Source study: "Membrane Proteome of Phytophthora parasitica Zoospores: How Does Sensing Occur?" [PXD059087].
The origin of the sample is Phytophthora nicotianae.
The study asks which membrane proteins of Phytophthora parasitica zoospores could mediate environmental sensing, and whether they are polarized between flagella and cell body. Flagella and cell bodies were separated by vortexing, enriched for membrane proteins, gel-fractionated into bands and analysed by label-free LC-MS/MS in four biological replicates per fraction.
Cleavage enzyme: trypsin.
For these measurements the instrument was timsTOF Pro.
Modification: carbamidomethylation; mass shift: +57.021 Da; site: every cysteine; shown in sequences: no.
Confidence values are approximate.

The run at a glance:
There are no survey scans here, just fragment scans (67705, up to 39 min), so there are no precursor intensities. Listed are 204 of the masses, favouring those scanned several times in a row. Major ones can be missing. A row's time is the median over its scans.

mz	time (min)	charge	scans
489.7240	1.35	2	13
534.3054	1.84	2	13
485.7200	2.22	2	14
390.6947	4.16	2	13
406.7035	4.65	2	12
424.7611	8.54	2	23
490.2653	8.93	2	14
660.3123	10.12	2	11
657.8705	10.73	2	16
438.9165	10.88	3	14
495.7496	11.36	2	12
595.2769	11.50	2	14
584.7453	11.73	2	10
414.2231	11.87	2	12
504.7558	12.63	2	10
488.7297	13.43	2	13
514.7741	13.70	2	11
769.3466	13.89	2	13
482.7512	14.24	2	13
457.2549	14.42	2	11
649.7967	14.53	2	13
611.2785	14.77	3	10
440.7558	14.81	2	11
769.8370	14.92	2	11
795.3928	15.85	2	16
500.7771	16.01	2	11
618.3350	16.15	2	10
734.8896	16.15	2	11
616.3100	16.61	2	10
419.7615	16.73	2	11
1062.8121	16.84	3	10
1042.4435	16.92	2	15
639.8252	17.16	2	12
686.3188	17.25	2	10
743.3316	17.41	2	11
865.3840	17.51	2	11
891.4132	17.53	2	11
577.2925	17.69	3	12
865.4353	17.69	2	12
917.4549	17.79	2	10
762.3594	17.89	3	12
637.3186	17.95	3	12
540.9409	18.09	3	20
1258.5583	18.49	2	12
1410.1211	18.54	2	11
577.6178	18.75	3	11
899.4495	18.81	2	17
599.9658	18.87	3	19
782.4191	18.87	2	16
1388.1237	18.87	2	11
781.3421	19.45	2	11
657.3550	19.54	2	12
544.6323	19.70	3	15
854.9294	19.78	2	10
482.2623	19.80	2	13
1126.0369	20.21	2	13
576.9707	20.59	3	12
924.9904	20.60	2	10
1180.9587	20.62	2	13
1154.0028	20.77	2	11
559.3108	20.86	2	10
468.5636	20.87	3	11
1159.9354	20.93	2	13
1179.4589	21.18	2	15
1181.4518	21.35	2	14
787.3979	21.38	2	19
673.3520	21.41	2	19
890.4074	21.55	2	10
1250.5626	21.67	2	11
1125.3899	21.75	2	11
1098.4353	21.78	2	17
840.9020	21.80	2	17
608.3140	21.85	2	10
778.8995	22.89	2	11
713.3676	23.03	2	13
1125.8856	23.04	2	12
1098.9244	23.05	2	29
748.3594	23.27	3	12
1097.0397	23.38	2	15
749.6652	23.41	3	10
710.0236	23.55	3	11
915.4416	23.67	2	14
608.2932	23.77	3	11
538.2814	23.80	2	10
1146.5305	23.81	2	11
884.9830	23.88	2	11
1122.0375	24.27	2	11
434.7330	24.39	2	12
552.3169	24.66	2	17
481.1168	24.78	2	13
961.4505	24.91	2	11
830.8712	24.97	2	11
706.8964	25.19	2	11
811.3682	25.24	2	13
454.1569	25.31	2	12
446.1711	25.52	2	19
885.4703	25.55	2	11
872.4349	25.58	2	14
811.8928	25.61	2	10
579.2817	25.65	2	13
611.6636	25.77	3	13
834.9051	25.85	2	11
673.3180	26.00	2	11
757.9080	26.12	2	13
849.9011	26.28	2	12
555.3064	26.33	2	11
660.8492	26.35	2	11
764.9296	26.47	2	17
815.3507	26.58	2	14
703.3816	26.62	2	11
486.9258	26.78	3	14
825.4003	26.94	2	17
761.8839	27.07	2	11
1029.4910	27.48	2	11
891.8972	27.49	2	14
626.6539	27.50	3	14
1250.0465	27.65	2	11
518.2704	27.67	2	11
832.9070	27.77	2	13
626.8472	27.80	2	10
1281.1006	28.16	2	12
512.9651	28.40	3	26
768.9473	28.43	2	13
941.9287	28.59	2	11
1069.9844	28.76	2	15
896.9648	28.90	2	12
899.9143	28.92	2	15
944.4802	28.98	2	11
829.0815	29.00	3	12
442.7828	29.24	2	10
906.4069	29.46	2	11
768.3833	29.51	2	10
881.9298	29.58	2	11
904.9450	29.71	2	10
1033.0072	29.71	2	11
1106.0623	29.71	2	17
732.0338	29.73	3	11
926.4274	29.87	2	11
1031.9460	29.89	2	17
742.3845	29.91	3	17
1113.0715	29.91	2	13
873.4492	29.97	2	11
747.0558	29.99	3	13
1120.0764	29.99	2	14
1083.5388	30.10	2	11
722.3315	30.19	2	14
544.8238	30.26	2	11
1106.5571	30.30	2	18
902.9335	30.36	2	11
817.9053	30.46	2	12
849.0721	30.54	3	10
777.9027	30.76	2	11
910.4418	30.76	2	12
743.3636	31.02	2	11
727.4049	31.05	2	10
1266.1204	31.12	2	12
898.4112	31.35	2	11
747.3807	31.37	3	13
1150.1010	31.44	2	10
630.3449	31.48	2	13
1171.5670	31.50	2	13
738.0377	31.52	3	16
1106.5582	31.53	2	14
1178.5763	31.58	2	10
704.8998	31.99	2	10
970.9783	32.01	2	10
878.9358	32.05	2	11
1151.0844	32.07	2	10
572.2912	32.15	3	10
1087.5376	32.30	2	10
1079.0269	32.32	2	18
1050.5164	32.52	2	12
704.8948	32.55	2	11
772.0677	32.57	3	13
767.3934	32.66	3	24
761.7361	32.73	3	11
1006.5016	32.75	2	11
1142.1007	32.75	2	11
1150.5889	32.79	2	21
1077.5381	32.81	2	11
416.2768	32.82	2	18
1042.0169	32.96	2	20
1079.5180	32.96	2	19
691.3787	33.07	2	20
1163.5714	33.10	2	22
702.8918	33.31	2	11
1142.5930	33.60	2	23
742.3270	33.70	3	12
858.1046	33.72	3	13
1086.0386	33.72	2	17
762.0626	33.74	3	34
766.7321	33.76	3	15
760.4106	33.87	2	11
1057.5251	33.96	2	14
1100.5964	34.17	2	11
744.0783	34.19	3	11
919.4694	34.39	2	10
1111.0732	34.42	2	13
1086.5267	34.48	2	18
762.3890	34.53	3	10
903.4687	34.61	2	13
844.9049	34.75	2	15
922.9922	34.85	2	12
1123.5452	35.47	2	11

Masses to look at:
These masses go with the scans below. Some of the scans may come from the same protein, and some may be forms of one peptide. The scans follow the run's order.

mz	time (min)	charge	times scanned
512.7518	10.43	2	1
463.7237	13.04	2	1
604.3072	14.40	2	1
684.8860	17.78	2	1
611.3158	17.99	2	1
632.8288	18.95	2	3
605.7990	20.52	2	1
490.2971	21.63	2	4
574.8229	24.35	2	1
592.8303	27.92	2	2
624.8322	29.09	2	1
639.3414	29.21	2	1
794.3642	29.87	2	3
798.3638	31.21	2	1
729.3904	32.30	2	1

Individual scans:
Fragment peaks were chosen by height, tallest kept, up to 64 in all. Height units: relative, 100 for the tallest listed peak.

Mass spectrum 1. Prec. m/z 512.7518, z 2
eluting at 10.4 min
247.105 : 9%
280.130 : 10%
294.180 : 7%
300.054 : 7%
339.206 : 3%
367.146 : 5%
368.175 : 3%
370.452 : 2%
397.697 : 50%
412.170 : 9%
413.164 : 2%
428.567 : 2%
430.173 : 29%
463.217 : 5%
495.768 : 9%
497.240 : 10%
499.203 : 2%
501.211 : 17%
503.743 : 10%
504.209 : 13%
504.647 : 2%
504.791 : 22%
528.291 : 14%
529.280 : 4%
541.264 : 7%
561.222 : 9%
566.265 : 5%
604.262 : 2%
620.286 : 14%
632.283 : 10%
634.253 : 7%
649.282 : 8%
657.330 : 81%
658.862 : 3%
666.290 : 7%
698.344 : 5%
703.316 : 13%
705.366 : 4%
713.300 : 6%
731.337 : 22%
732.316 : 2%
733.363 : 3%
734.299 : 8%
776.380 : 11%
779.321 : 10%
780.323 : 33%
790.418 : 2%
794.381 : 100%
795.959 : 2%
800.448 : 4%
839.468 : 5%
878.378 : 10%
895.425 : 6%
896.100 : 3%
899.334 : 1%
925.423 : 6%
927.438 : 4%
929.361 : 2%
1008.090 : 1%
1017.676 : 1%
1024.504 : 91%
First choice: VMHEYAFK (very strong)
Assignments: 294.180 y2; 528.291 y4; 657.330 y5; 794.381 y6; 397.697 y6(2+); 925.423 y7; 463.217 y7(2+); 368.175 b3; 878.378 b7; 776.380 y6-H2O; 713.300 b6-H2O; 503.743 parent-H2O(2+); 430.173 int(HEY); 501.211 int(HEYA)

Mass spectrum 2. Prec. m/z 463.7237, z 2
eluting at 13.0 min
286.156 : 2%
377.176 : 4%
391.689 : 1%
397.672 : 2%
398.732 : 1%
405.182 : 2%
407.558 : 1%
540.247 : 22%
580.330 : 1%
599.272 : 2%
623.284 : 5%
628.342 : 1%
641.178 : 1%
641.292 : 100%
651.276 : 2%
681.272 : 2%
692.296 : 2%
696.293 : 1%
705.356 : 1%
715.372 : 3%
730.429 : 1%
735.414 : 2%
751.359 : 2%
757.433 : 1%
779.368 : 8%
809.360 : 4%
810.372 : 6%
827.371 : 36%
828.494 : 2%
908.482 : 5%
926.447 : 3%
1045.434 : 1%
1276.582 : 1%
First choice: VWTYSDR (strong)
Assignments: 377.176 y3; 540.247 y4; 641.292 y5; 827.371 y6; 286.156 b2; 623.284 y5-H2O; 809.360 y6-H2O; 405.182 y6-H2O(2+)

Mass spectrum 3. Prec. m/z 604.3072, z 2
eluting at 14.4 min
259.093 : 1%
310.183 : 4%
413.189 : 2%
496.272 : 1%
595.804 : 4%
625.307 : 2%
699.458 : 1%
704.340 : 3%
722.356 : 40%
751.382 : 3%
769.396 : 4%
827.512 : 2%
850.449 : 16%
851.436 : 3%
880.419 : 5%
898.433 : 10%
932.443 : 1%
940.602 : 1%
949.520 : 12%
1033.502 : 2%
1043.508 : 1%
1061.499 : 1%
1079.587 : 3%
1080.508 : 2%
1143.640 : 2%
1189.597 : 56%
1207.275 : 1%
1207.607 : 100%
First choice: EEVKPWEYK (very strong)
Assignments: 310.183 y2; 625.307 y4; 722.356 y5; 850.449 y6; 949.520 y7; 259.093 b2; 769.396 b6; 898.433 b7; 1061.499 b8; 704.340 y5-H2O; 751.382 b6-H2O; 880.419 b7-H2O; 1033.502 a8; 1207.607 parent

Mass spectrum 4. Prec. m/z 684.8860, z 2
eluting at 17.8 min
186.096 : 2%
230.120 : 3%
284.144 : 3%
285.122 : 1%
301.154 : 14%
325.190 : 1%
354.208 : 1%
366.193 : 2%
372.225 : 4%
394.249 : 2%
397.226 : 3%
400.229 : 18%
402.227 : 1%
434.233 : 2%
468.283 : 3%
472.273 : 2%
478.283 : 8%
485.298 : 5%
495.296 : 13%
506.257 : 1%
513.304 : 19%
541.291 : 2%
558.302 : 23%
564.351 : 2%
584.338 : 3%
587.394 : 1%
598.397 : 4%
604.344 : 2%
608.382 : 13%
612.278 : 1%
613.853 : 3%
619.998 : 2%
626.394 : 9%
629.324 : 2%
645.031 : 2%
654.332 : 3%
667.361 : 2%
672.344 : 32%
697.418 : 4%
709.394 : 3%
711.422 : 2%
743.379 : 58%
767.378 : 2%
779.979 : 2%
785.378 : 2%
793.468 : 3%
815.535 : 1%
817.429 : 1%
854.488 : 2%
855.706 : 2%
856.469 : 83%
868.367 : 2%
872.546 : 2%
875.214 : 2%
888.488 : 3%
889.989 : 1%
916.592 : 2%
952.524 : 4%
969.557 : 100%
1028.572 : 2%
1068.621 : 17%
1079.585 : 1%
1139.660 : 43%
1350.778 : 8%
First choice: TQAVLIANPQSAR (very strong)
Assignments: 558.302 y5; 672.344 y6; 743.379 y7; 856.469 y8; 969.557 y9; 1068.621 y10; 1139.660 y11; 301.154 b3; 513.304 b5; 626.394 b6; 697.418 b7; 654.332 y6-H2O; 952.524 y9-NH3; 495.296 b5-H2O; 608.382 b6-H2O; 793.468 b8-H2O; 598.397 a6

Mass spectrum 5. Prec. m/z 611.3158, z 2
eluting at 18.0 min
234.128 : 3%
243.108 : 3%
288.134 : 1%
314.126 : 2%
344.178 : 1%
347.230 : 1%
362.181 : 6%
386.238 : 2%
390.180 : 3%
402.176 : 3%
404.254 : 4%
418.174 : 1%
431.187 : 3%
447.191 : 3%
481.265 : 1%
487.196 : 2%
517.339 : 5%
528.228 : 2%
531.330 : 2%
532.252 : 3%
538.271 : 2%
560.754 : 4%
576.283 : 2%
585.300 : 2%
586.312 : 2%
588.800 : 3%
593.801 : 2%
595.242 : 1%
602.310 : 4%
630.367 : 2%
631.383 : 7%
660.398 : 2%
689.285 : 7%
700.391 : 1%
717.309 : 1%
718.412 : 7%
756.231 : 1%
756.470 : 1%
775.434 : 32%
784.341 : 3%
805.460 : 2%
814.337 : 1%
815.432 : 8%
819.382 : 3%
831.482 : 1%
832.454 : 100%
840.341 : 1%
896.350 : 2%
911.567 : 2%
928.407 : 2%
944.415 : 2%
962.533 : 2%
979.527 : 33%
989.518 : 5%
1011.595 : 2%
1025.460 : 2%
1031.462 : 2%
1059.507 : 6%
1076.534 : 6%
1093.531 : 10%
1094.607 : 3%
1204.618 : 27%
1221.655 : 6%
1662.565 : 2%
First choice: GANFGGSNIGSIK (very strong)
Assignments: 347.230 y3; 404.254 y4; 517.339 y5; 631.383 y6; 718.412 y7; 775.434 y8; 832.454 y9; 979.527 y10; 243.108 b3; 390.180 b4; 447.191 b5; 386.238 y4-H2O; 700.391 y7-H2O; 815.432 y9-NH3; 481.265 y10-H2O(2+); 1076.534 y11-NH3; 538.271 y11-H2O(2+); 487.196 b6-NH3; 944.415 b11-H2O; 362.181 a4; 602.310 parent-H2O(2+)

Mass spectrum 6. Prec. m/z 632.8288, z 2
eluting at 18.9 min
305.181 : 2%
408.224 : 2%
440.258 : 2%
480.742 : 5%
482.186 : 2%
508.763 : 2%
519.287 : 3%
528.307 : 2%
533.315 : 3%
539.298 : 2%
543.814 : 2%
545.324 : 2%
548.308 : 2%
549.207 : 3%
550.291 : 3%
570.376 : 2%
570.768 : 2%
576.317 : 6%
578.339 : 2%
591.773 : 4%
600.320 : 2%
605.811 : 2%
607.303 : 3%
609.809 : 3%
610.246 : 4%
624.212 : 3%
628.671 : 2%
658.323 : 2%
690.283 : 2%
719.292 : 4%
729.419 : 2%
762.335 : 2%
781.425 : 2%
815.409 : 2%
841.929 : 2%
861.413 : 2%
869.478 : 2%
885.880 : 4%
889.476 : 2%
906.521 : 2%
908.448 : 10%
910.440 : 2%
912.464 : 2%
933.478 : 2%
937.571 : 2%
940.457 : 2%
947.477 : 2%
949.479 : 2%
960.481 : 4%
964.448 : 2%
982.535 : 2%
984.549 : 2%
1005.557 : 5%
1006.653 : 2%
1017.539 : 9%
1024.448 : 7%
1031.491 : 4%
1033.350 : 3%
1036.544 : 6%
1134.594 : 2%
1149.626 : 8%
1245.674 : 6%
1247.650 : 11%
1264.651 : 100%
First choice: DIKDM[Oxidation]LEVASK (strong)
Assignments: 305.181 y3; 908.448 y8; 1036.544 y9; 1149.626 y10; 861.413 b7; 960.481 b8; 480.742 b8(2+); 729.419 y7-CH4SO; 1264.651 parent

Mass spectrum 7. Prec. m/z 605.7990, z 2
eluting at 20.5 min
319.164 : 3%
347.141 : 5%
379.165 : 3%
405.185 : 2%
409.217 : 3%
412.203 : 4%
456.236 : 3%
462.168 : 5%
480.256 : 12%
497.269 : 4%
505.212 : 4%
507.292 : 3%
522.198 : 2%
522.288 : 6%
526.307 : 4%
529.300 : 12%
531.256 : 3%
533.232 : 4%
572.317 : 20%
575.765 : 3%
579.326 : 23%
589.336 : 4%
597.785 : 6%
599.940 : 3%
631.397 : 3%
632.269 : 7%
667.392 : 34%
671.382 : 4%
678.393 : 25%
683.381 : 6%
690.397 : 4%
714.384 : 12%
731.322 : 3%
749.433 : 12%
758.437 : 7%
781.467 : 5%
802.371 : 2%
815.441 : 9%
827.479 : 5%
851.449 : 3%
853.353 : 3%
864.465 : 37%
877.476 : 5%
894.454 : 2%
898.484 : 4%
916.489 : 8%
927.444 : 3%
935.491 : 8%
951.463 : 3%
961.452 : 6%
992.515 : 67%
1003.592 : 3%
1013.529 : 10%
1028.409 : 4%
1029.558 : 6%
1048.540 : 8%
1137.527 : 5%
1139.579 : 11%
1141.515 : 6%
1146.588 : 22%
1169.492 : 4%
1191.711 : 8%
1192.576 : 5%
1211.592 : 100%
First choice: AM[Oxidation]GADAVVAFSR (very strong)
Assignments: 409.217 y3; 480.256 y4; 579.326 y5; 678.393 y6; 749.433 y7; 864.465 y8; 935.491 y9; 992.515 y10; 347.141 b4; 462.168 b5; 632.269 b7; 802.371 b9

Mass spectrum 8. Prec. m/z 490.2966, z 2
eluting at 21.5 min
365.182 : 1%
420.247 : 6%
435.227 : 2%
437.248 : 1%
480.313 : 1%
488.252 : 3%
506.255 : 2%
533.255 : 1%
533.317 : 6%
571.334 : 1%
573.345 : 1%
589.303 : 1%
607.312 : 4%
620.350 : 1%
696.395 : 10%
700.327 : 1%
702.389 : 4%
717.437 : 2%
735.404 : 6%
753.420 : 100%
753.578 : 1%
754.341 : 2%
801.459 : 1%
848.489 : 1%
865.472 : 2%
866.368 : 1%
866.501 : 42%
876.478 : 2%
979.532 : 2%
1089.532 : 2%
First choice: ILGYITATK (very strong)
Assignments: 420.247 y4; 696.395 y6; 753.420 y7; 866.501 y8; 735.404 y7-H2O; 848.489 y8-H2O; 435.227 int(GYIT)

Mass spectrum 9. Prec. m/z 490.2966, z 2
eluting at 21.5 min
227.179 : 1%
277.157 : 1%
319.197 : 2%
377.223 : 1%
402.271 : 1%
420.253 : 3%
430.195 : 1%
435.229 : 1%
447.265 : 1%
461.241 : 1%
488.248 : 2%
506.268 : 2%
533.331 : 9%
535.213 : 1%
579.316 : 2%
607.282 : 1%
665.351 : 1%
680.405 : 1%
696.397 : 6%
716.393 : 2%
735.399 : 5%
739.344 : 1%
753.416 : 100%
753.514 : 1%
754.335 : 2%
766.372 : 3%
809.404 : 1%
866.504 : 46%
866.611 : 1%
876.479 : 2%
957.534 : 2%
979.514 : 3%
The same precursor as scan 8 and at about the same time. Shared peaks include scan 8's y4, y6, y7 and y8.
First choice: ILGYITATK (very strong)
Assignments: 319.197 y3; 420.253 y4; 533.331 y5; 696.397 y6; 753.416 y7; 866.504 y8; 227.179 b2; 447.265 b4; 735.399 y7-H2O; 277.157 int(YI); 435.229 int(GYIT)

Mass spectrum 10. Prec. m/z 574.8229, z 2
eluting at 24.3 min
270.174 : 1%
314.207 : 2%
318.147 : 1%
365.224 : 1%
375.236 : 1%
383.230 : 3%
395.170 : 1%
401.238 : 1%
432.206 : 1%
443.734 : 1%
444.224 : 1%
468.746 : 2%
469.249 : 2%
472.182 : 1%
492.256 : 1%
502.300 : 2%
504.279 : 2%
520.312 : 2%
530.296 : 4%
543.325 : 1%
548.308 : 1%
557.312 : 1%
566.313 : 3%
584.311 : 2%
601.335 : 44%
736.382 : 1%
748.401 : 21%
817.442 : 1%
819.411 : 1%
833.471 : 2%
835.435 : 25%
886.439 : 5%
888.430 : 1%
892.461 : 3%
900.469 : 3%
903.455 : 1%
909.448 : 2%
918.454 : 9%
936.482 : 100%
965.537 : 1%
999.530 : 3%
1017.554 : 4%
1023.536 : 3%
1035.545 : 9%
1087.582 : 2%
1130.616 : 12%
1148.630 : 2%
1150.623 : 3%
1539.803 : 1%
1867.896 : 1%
First choice: IVTSFPEVTR (very strong)
Assignments: 375.236 y3; 504.279 y4; 601.335 y5; 748.401 y6; 835.435 y7; 936.482 y8; 468.746 y8(2+); 1035.545 y9; 314.207 b3; 401.238 b4; 548.308 b5; 584.311 y5-NH3; 1017.554 y9-H2O; 383.230 b4-H2O; 530.296 b5-H2O; 520.312 a5; 566.313 parent-NH3(2+); 1148.630 parent

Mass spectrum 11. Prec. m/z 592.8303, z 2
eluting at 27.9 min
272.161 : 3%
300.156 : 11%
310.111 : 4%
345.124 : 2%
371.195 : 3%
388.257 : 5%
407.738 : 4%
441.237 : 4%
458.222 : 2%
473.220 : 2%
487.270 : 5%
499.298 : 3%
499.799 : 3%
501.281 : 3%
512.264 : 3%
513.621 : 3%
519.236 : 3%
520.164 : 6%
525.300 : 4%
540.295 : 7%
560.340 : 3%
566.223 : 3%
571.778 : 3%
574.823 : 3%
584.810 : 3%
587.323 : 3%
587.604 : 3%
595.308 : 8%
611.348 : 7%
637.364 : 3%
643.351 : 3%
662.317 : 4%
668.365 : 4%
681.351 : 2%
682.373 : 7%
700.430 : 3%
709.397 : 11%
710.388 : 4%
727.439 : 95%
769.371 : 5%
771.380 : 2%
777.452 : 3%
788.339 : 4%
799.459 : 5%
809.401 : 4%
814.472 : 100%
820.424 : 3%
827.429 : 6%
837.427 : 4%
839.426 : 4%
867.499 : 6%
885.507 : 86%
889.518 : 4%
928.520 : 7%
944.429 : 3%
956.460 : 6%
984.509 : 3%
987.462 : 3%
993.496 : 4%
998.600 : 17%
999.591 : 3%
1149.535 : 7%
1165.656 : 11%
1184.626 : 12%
First choice: DAIASPELLAGK (strong)
Assignments: 388.257 y4; 727.439 y7; 814.472 y8; 407.738 y8(2+); 885.507 y9; 998.600 y10; 499.799 y10(2+); 300.156 b3; 371.195 b4; 458.222 b5; 867.499 y9-H2O; 272.161 a3

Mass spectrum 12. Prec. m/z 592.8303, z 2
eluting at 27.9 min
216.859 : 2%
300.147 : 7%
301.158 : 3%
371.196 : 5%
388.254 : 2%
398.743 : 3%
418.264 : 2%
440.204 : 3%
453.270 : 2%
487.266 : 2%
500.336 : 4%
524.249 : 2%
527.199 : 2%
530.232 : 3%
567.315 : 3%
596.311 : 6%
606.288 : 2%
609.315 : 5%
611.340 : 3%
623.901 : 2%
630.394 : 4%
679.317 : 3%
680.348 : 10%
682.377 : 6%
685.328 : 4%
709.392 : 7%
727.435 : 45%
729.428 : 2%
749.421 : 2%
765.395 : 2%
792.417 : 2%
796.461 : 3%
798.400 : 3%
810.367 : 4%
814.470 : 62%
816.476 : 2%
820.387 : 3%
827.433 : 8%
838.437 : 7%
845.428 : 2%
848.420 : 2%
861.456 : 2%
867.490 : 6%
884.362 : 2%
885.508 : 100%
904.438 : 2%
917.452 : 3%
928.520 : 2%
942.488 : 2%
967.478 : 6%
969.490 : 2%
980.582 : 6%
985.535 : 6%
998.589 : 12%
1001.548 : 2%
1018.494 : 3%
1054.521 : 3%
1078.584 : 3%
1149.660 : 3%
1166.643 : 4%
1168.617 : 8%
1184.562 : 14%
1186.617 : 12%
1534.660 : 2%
The same precursor as scan 11 and at about the same time. The peaks in common include that scan's b4, y4, y7, y8, y9 and y10.
First choice: DAIASPELLAGK (very strong)
Assignments: 388.254 y4; 630.394 y6; 727.435 y7; 814.470 y8; 885.508 y9; 998.589 y10; 371.196 b4; 796.461 y8-H2O; 867.490 y9-H2O; 980.582 y10-H2O; 453.270 int(PELL)

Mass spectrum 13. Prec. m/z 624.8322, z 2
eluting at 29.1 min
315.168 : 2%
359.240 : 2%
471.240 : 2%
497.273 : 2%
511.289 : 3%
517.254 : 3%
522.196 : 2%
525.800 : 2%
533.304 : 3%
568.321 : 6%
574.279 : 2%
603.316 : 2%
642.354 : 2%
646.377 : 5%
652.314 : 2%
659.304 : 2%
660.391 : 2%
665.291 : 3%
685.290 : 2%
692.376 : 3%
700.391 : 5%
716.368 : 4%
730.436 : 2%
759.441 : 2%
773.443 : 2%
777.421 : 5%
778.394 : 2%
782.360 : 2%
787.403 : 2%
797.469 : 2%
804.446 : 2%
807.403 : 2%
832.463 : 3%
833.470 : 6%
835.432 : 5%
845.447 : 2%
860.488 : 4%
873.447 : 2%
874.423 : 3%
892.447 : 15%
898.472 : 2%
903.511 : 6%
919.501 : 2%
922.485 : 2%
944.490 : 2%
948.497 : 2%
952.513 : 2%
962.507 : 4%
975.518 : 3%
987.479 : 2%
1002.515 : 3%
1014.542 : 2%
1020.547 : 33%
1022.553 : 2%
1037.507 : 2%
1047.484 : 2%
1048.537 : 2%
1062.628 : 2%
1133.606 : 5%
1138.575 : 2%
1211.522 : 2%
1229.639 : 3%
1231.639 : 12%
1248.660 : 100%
Compared with scan 6, this peptide measures about 15.99 Da lighter. Moved by the same mass: that scan's b8 to 944.490, y8 to 892.447, y9 to 1020.547.
First choice: DIKDMLEVASK (very strong)
Assignments: 646.377 y6; 777.421 y7; 892.447 y8; 1020.547 y9; 716.368 b6; 944.490 b8; 874.423 y8-H2O; 1002.515 y9-H2O; 1248.660 parent

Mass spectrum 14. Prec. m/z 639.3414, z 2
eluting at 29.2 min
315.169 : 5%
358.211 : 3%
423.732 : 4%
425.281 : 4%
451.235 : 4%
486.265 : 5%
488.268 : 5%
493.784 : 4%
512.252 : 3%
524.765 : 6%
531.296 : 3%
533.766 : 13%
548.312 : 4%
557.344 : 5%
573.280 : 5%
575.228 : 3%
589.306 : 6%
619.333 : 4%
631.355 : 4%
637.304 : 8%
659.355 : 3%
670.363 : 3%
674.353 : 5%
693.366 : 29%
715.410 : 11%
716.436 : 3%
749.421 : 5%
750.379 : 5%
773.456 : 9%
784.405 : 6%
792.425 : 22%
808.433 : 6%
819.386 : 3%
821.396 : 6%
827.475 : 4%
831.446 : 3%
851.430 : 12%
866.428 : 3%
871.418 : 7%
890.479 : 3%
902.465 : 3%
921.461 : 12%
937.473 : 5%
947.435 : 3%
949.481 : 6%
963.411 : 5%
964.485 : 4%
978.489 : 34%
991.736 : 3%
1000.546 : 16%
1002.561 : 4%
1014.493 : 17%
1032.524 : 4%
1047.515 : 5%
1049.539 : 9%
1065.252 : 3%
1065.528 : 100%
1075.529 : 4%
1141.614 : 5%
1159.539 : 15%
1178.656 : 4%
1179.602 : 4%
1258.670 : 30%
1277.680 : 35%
First choice: VLSGEVLEFER (very strong)
Assignments: 451.235 y3; 693.366 y5; 792.425 y6; 921.461 y7; 978.489 y8; 1065.528 y9; 486.265 b5; 1047.515 y9-H2O; 1277.680 parent

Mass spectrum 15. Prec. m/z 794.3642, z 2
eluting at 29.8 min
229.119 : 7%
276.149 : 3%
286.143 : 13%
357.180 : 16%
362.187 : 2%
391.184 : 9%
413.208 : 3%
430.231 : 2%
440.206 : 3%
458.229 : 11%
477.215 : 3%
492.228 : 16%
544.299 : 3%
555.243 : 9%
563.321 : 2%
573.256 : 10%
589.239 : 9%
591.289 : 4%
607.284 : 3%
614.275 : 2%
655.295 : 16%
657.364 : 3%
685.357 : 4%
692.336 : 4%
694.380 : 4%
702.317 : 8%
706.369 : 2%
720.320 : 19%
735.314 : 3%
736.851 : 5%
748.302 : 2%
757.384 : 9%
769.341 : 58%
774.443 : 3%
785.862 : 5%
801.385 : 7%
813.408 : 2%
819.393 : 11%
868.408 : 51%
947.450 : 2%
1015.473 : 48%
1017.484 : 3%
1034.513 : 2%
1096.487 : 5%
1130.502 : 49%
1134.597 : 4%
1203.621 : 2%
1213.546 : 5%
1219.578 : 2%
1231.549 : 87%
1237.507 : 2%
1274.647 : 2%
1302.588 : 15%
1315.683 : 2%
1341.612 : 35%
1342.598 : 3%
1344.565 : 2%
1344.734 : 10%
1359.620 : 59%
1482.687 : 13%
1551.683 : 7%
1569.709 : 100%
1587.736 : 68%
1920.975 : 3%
First choice: DLGATDFVNYTDEK (very strong)
Assignments: 391.184 y3; 492.228 y4; 655.295 y5; 769.341 y6; 868.408 y7; 1015.473 y8; 1130.502 y9; 1231.549 y10; 1302.588 y11; 1359.620 y12; 736.851 y13(2+); 229.119 b2; 286.143 b3; 357.180 b4; 458.229 b5; 573.256 b6; 720.320 b7; 819.393 b8; 1096.487 b10; 1213.546 y10-H2O; 607.284 y10-H2O(2+); 1341.612 y12-H2O; 1342.598 y12-NH3; 440.206 b5-H2O; 555.243 b6-H2O; 702.317 b7-H2O; 801.385 b8-H2O; 430.231 a5; 785.862 parent-NH3(2+)

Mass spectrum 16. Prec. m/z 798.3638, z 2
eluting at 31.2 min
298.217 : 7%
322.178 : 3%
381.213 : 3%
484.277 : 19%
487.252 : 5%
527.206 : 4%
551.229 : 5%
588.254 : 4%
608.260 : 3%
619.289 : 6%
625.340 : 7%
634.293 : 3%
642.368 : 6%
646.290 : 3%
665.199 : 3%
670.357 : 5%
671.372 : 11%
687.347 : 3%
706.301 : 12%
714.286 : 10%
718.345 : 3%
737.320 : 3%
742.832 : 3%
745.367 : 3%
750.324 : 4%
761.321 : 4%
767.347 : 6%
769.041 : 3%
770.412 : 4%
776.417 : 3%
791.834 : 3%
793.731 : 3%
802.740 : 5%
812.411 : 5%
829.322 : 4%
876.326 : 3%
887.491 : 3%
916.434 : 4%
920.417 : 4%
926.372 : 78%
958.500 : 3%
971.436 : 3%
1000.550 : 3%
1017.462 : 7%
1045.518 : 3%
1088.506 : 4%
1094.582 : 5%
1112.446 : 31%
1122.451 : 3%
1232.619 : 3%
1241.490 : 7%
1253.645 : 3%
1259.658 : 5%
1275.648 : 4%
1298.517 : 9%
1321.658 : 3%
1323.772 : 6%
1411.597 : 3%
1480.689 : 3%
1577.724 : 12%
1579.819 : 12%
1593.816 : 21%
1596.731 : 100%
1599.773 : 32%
First choice: LALGEWPDYSECR (very strong)
Assignments: 551.229 y4; 714.286 y5; 829.322 y6; 926.372 y7; 1112.446 y8; 1241.490 y9; 1298.517 y10; 1411.597 y11; 706.301 y11(2+); 298.217 b3; 484.277 b5; 670.357 b6; 1045.518 b9

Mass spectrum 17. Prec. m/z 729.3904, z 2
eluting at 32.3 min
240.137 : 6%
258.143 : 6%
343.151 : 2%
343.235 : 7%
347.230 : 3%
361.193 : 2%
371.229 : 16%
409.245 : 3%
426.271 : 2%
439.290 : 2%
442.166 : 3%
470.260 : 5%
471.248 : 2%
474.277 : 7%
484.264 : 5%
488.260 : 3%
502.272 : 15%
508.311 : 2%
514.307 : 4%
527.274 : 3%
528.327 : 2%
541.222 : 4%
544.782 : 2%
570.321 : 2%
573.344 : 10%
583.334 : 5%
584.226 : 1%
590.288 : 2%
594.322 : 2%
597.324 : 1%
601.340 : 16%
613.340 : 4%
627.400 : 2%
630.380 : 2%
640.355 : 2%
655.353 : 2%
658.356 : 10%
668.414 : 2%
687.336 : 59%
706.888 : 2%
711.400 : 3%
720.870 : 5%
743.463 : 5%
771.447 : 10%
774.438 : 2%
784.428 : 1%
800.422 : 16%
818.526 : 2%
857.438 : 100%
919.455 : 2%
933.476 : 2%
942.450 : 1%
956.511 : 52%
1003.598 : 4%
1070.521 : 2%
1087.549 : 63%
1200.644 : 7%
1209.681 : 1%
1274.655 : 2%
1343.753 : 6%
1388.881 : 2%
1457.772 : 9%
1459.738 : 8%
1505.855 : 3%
First choice: GSLIMVGLPNDDVK (very strong)
Assignments: 590.288 y5; 687.336 y6; 800.422 y7; 857.438 y8; 956.511 y9; 1087.549 y10; 1200.644 y11; 258.143 b3; 371.229 b4; 502.272 b5; 601.340 b6; 658.356 b7; 771.447 b8; 1070.521 y10-NH3; 240.137 b3-H2O; 484.264 b5-H2O; 583.334 b6-H2O; 640.355 b7-H2O; 343.235 a4; 474.277 a5; 573.344 a6; 720.870 parent-NH3(2+); 1457.772 parent

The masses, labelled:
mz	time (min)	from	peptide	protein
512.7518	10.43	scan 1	VMHEYAFK	NADP-dependent alcohol dehydrogenase C 2 (A0A0W8CGA8)
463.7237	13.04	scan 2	VWTYSDR	NADP-dependent alcohol dehydrogenase C 2 (A0A0W8CGA8)
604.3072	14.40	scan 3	EEVKPWEYK	NADP-dependent alcohol dehydrogenase C 2 (A0A0W8CGA8)
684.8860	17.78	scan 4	TQAVLIANPQSAR	ATP phosphoribosyltransferase (A0A0W8CYG2)
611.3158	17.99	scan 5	GANFGGSNIGSIK	NADP-dependent alcohol dehydrogenase C 2 (A0A0W8CGA8)
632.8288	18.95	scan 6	DIKDM[Oxidation]LEVASK	NADP-dependent alcohol dehydrogenase C 2 (A0A0W8CGA8)
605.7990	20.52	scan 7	AM[Oxidation]GADAVVAFSR	NADP-dependent alcohol dehydrogenase C 2 (A0A0W8CGA8)
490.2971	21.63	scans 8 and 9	ILGYITATK	ATP phosphoribosyltransferase (A0A0W8CYG2)
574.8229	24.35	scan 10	IVTSFPEVTR	ATP phosphoribosyltransferase (A0A0W8CYG2)
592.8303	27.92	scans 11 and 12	DAIASPELLAGK	ATP phosphoribosyltransferase (A0A0W8CYG2)
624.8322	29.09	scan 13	DIKDMLEVASK	NADP-dependent alcohol dehydrogenase C 2 (A0A0W8CGA8)
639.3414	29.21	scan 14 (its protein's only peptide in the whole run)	VLSGEVLEFER	B box-type domain-containing protein (W2FX88) (rests on one peptide)
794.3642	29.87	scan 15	DLGATDFVNYTDEK	NADP-dependent alcohol dehydrogenase C 2 (A0A0W8CGA8)
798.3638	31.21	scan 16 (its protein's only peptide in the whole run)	LALGEWPDYSECR	Hydroxyproline N-acetylglucosaminyltransferase (W2N6L4) (rests on one peptide)
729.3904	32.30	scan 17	GSLIMVGLPNDDVK	NADP-dependent alcohol dehydrogenase C 2 (A0A0W8CGA8)

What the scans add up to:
- Scans 1, 2, 3, 5, 6, 7, 13, 15 and 17: 8 peptides of NADP-dependent alcohol dehydrogenase C 2 (AM587_10001508, A0A0W8CGA8). These scans cover residues 18-26, 122-128, 145-152, 205-216, 226-239, 273-286 and 296-319 of its 354 residues.
- Scans 4, 8, 9, 10, 11 and 12: 4 peptides of ATP phosphoribosyltransferase (AM588_10003042, A0A0W8CYG2). These scans cover residues 297-308, 310-319, 378-390 and 401-409 of its 481 residues.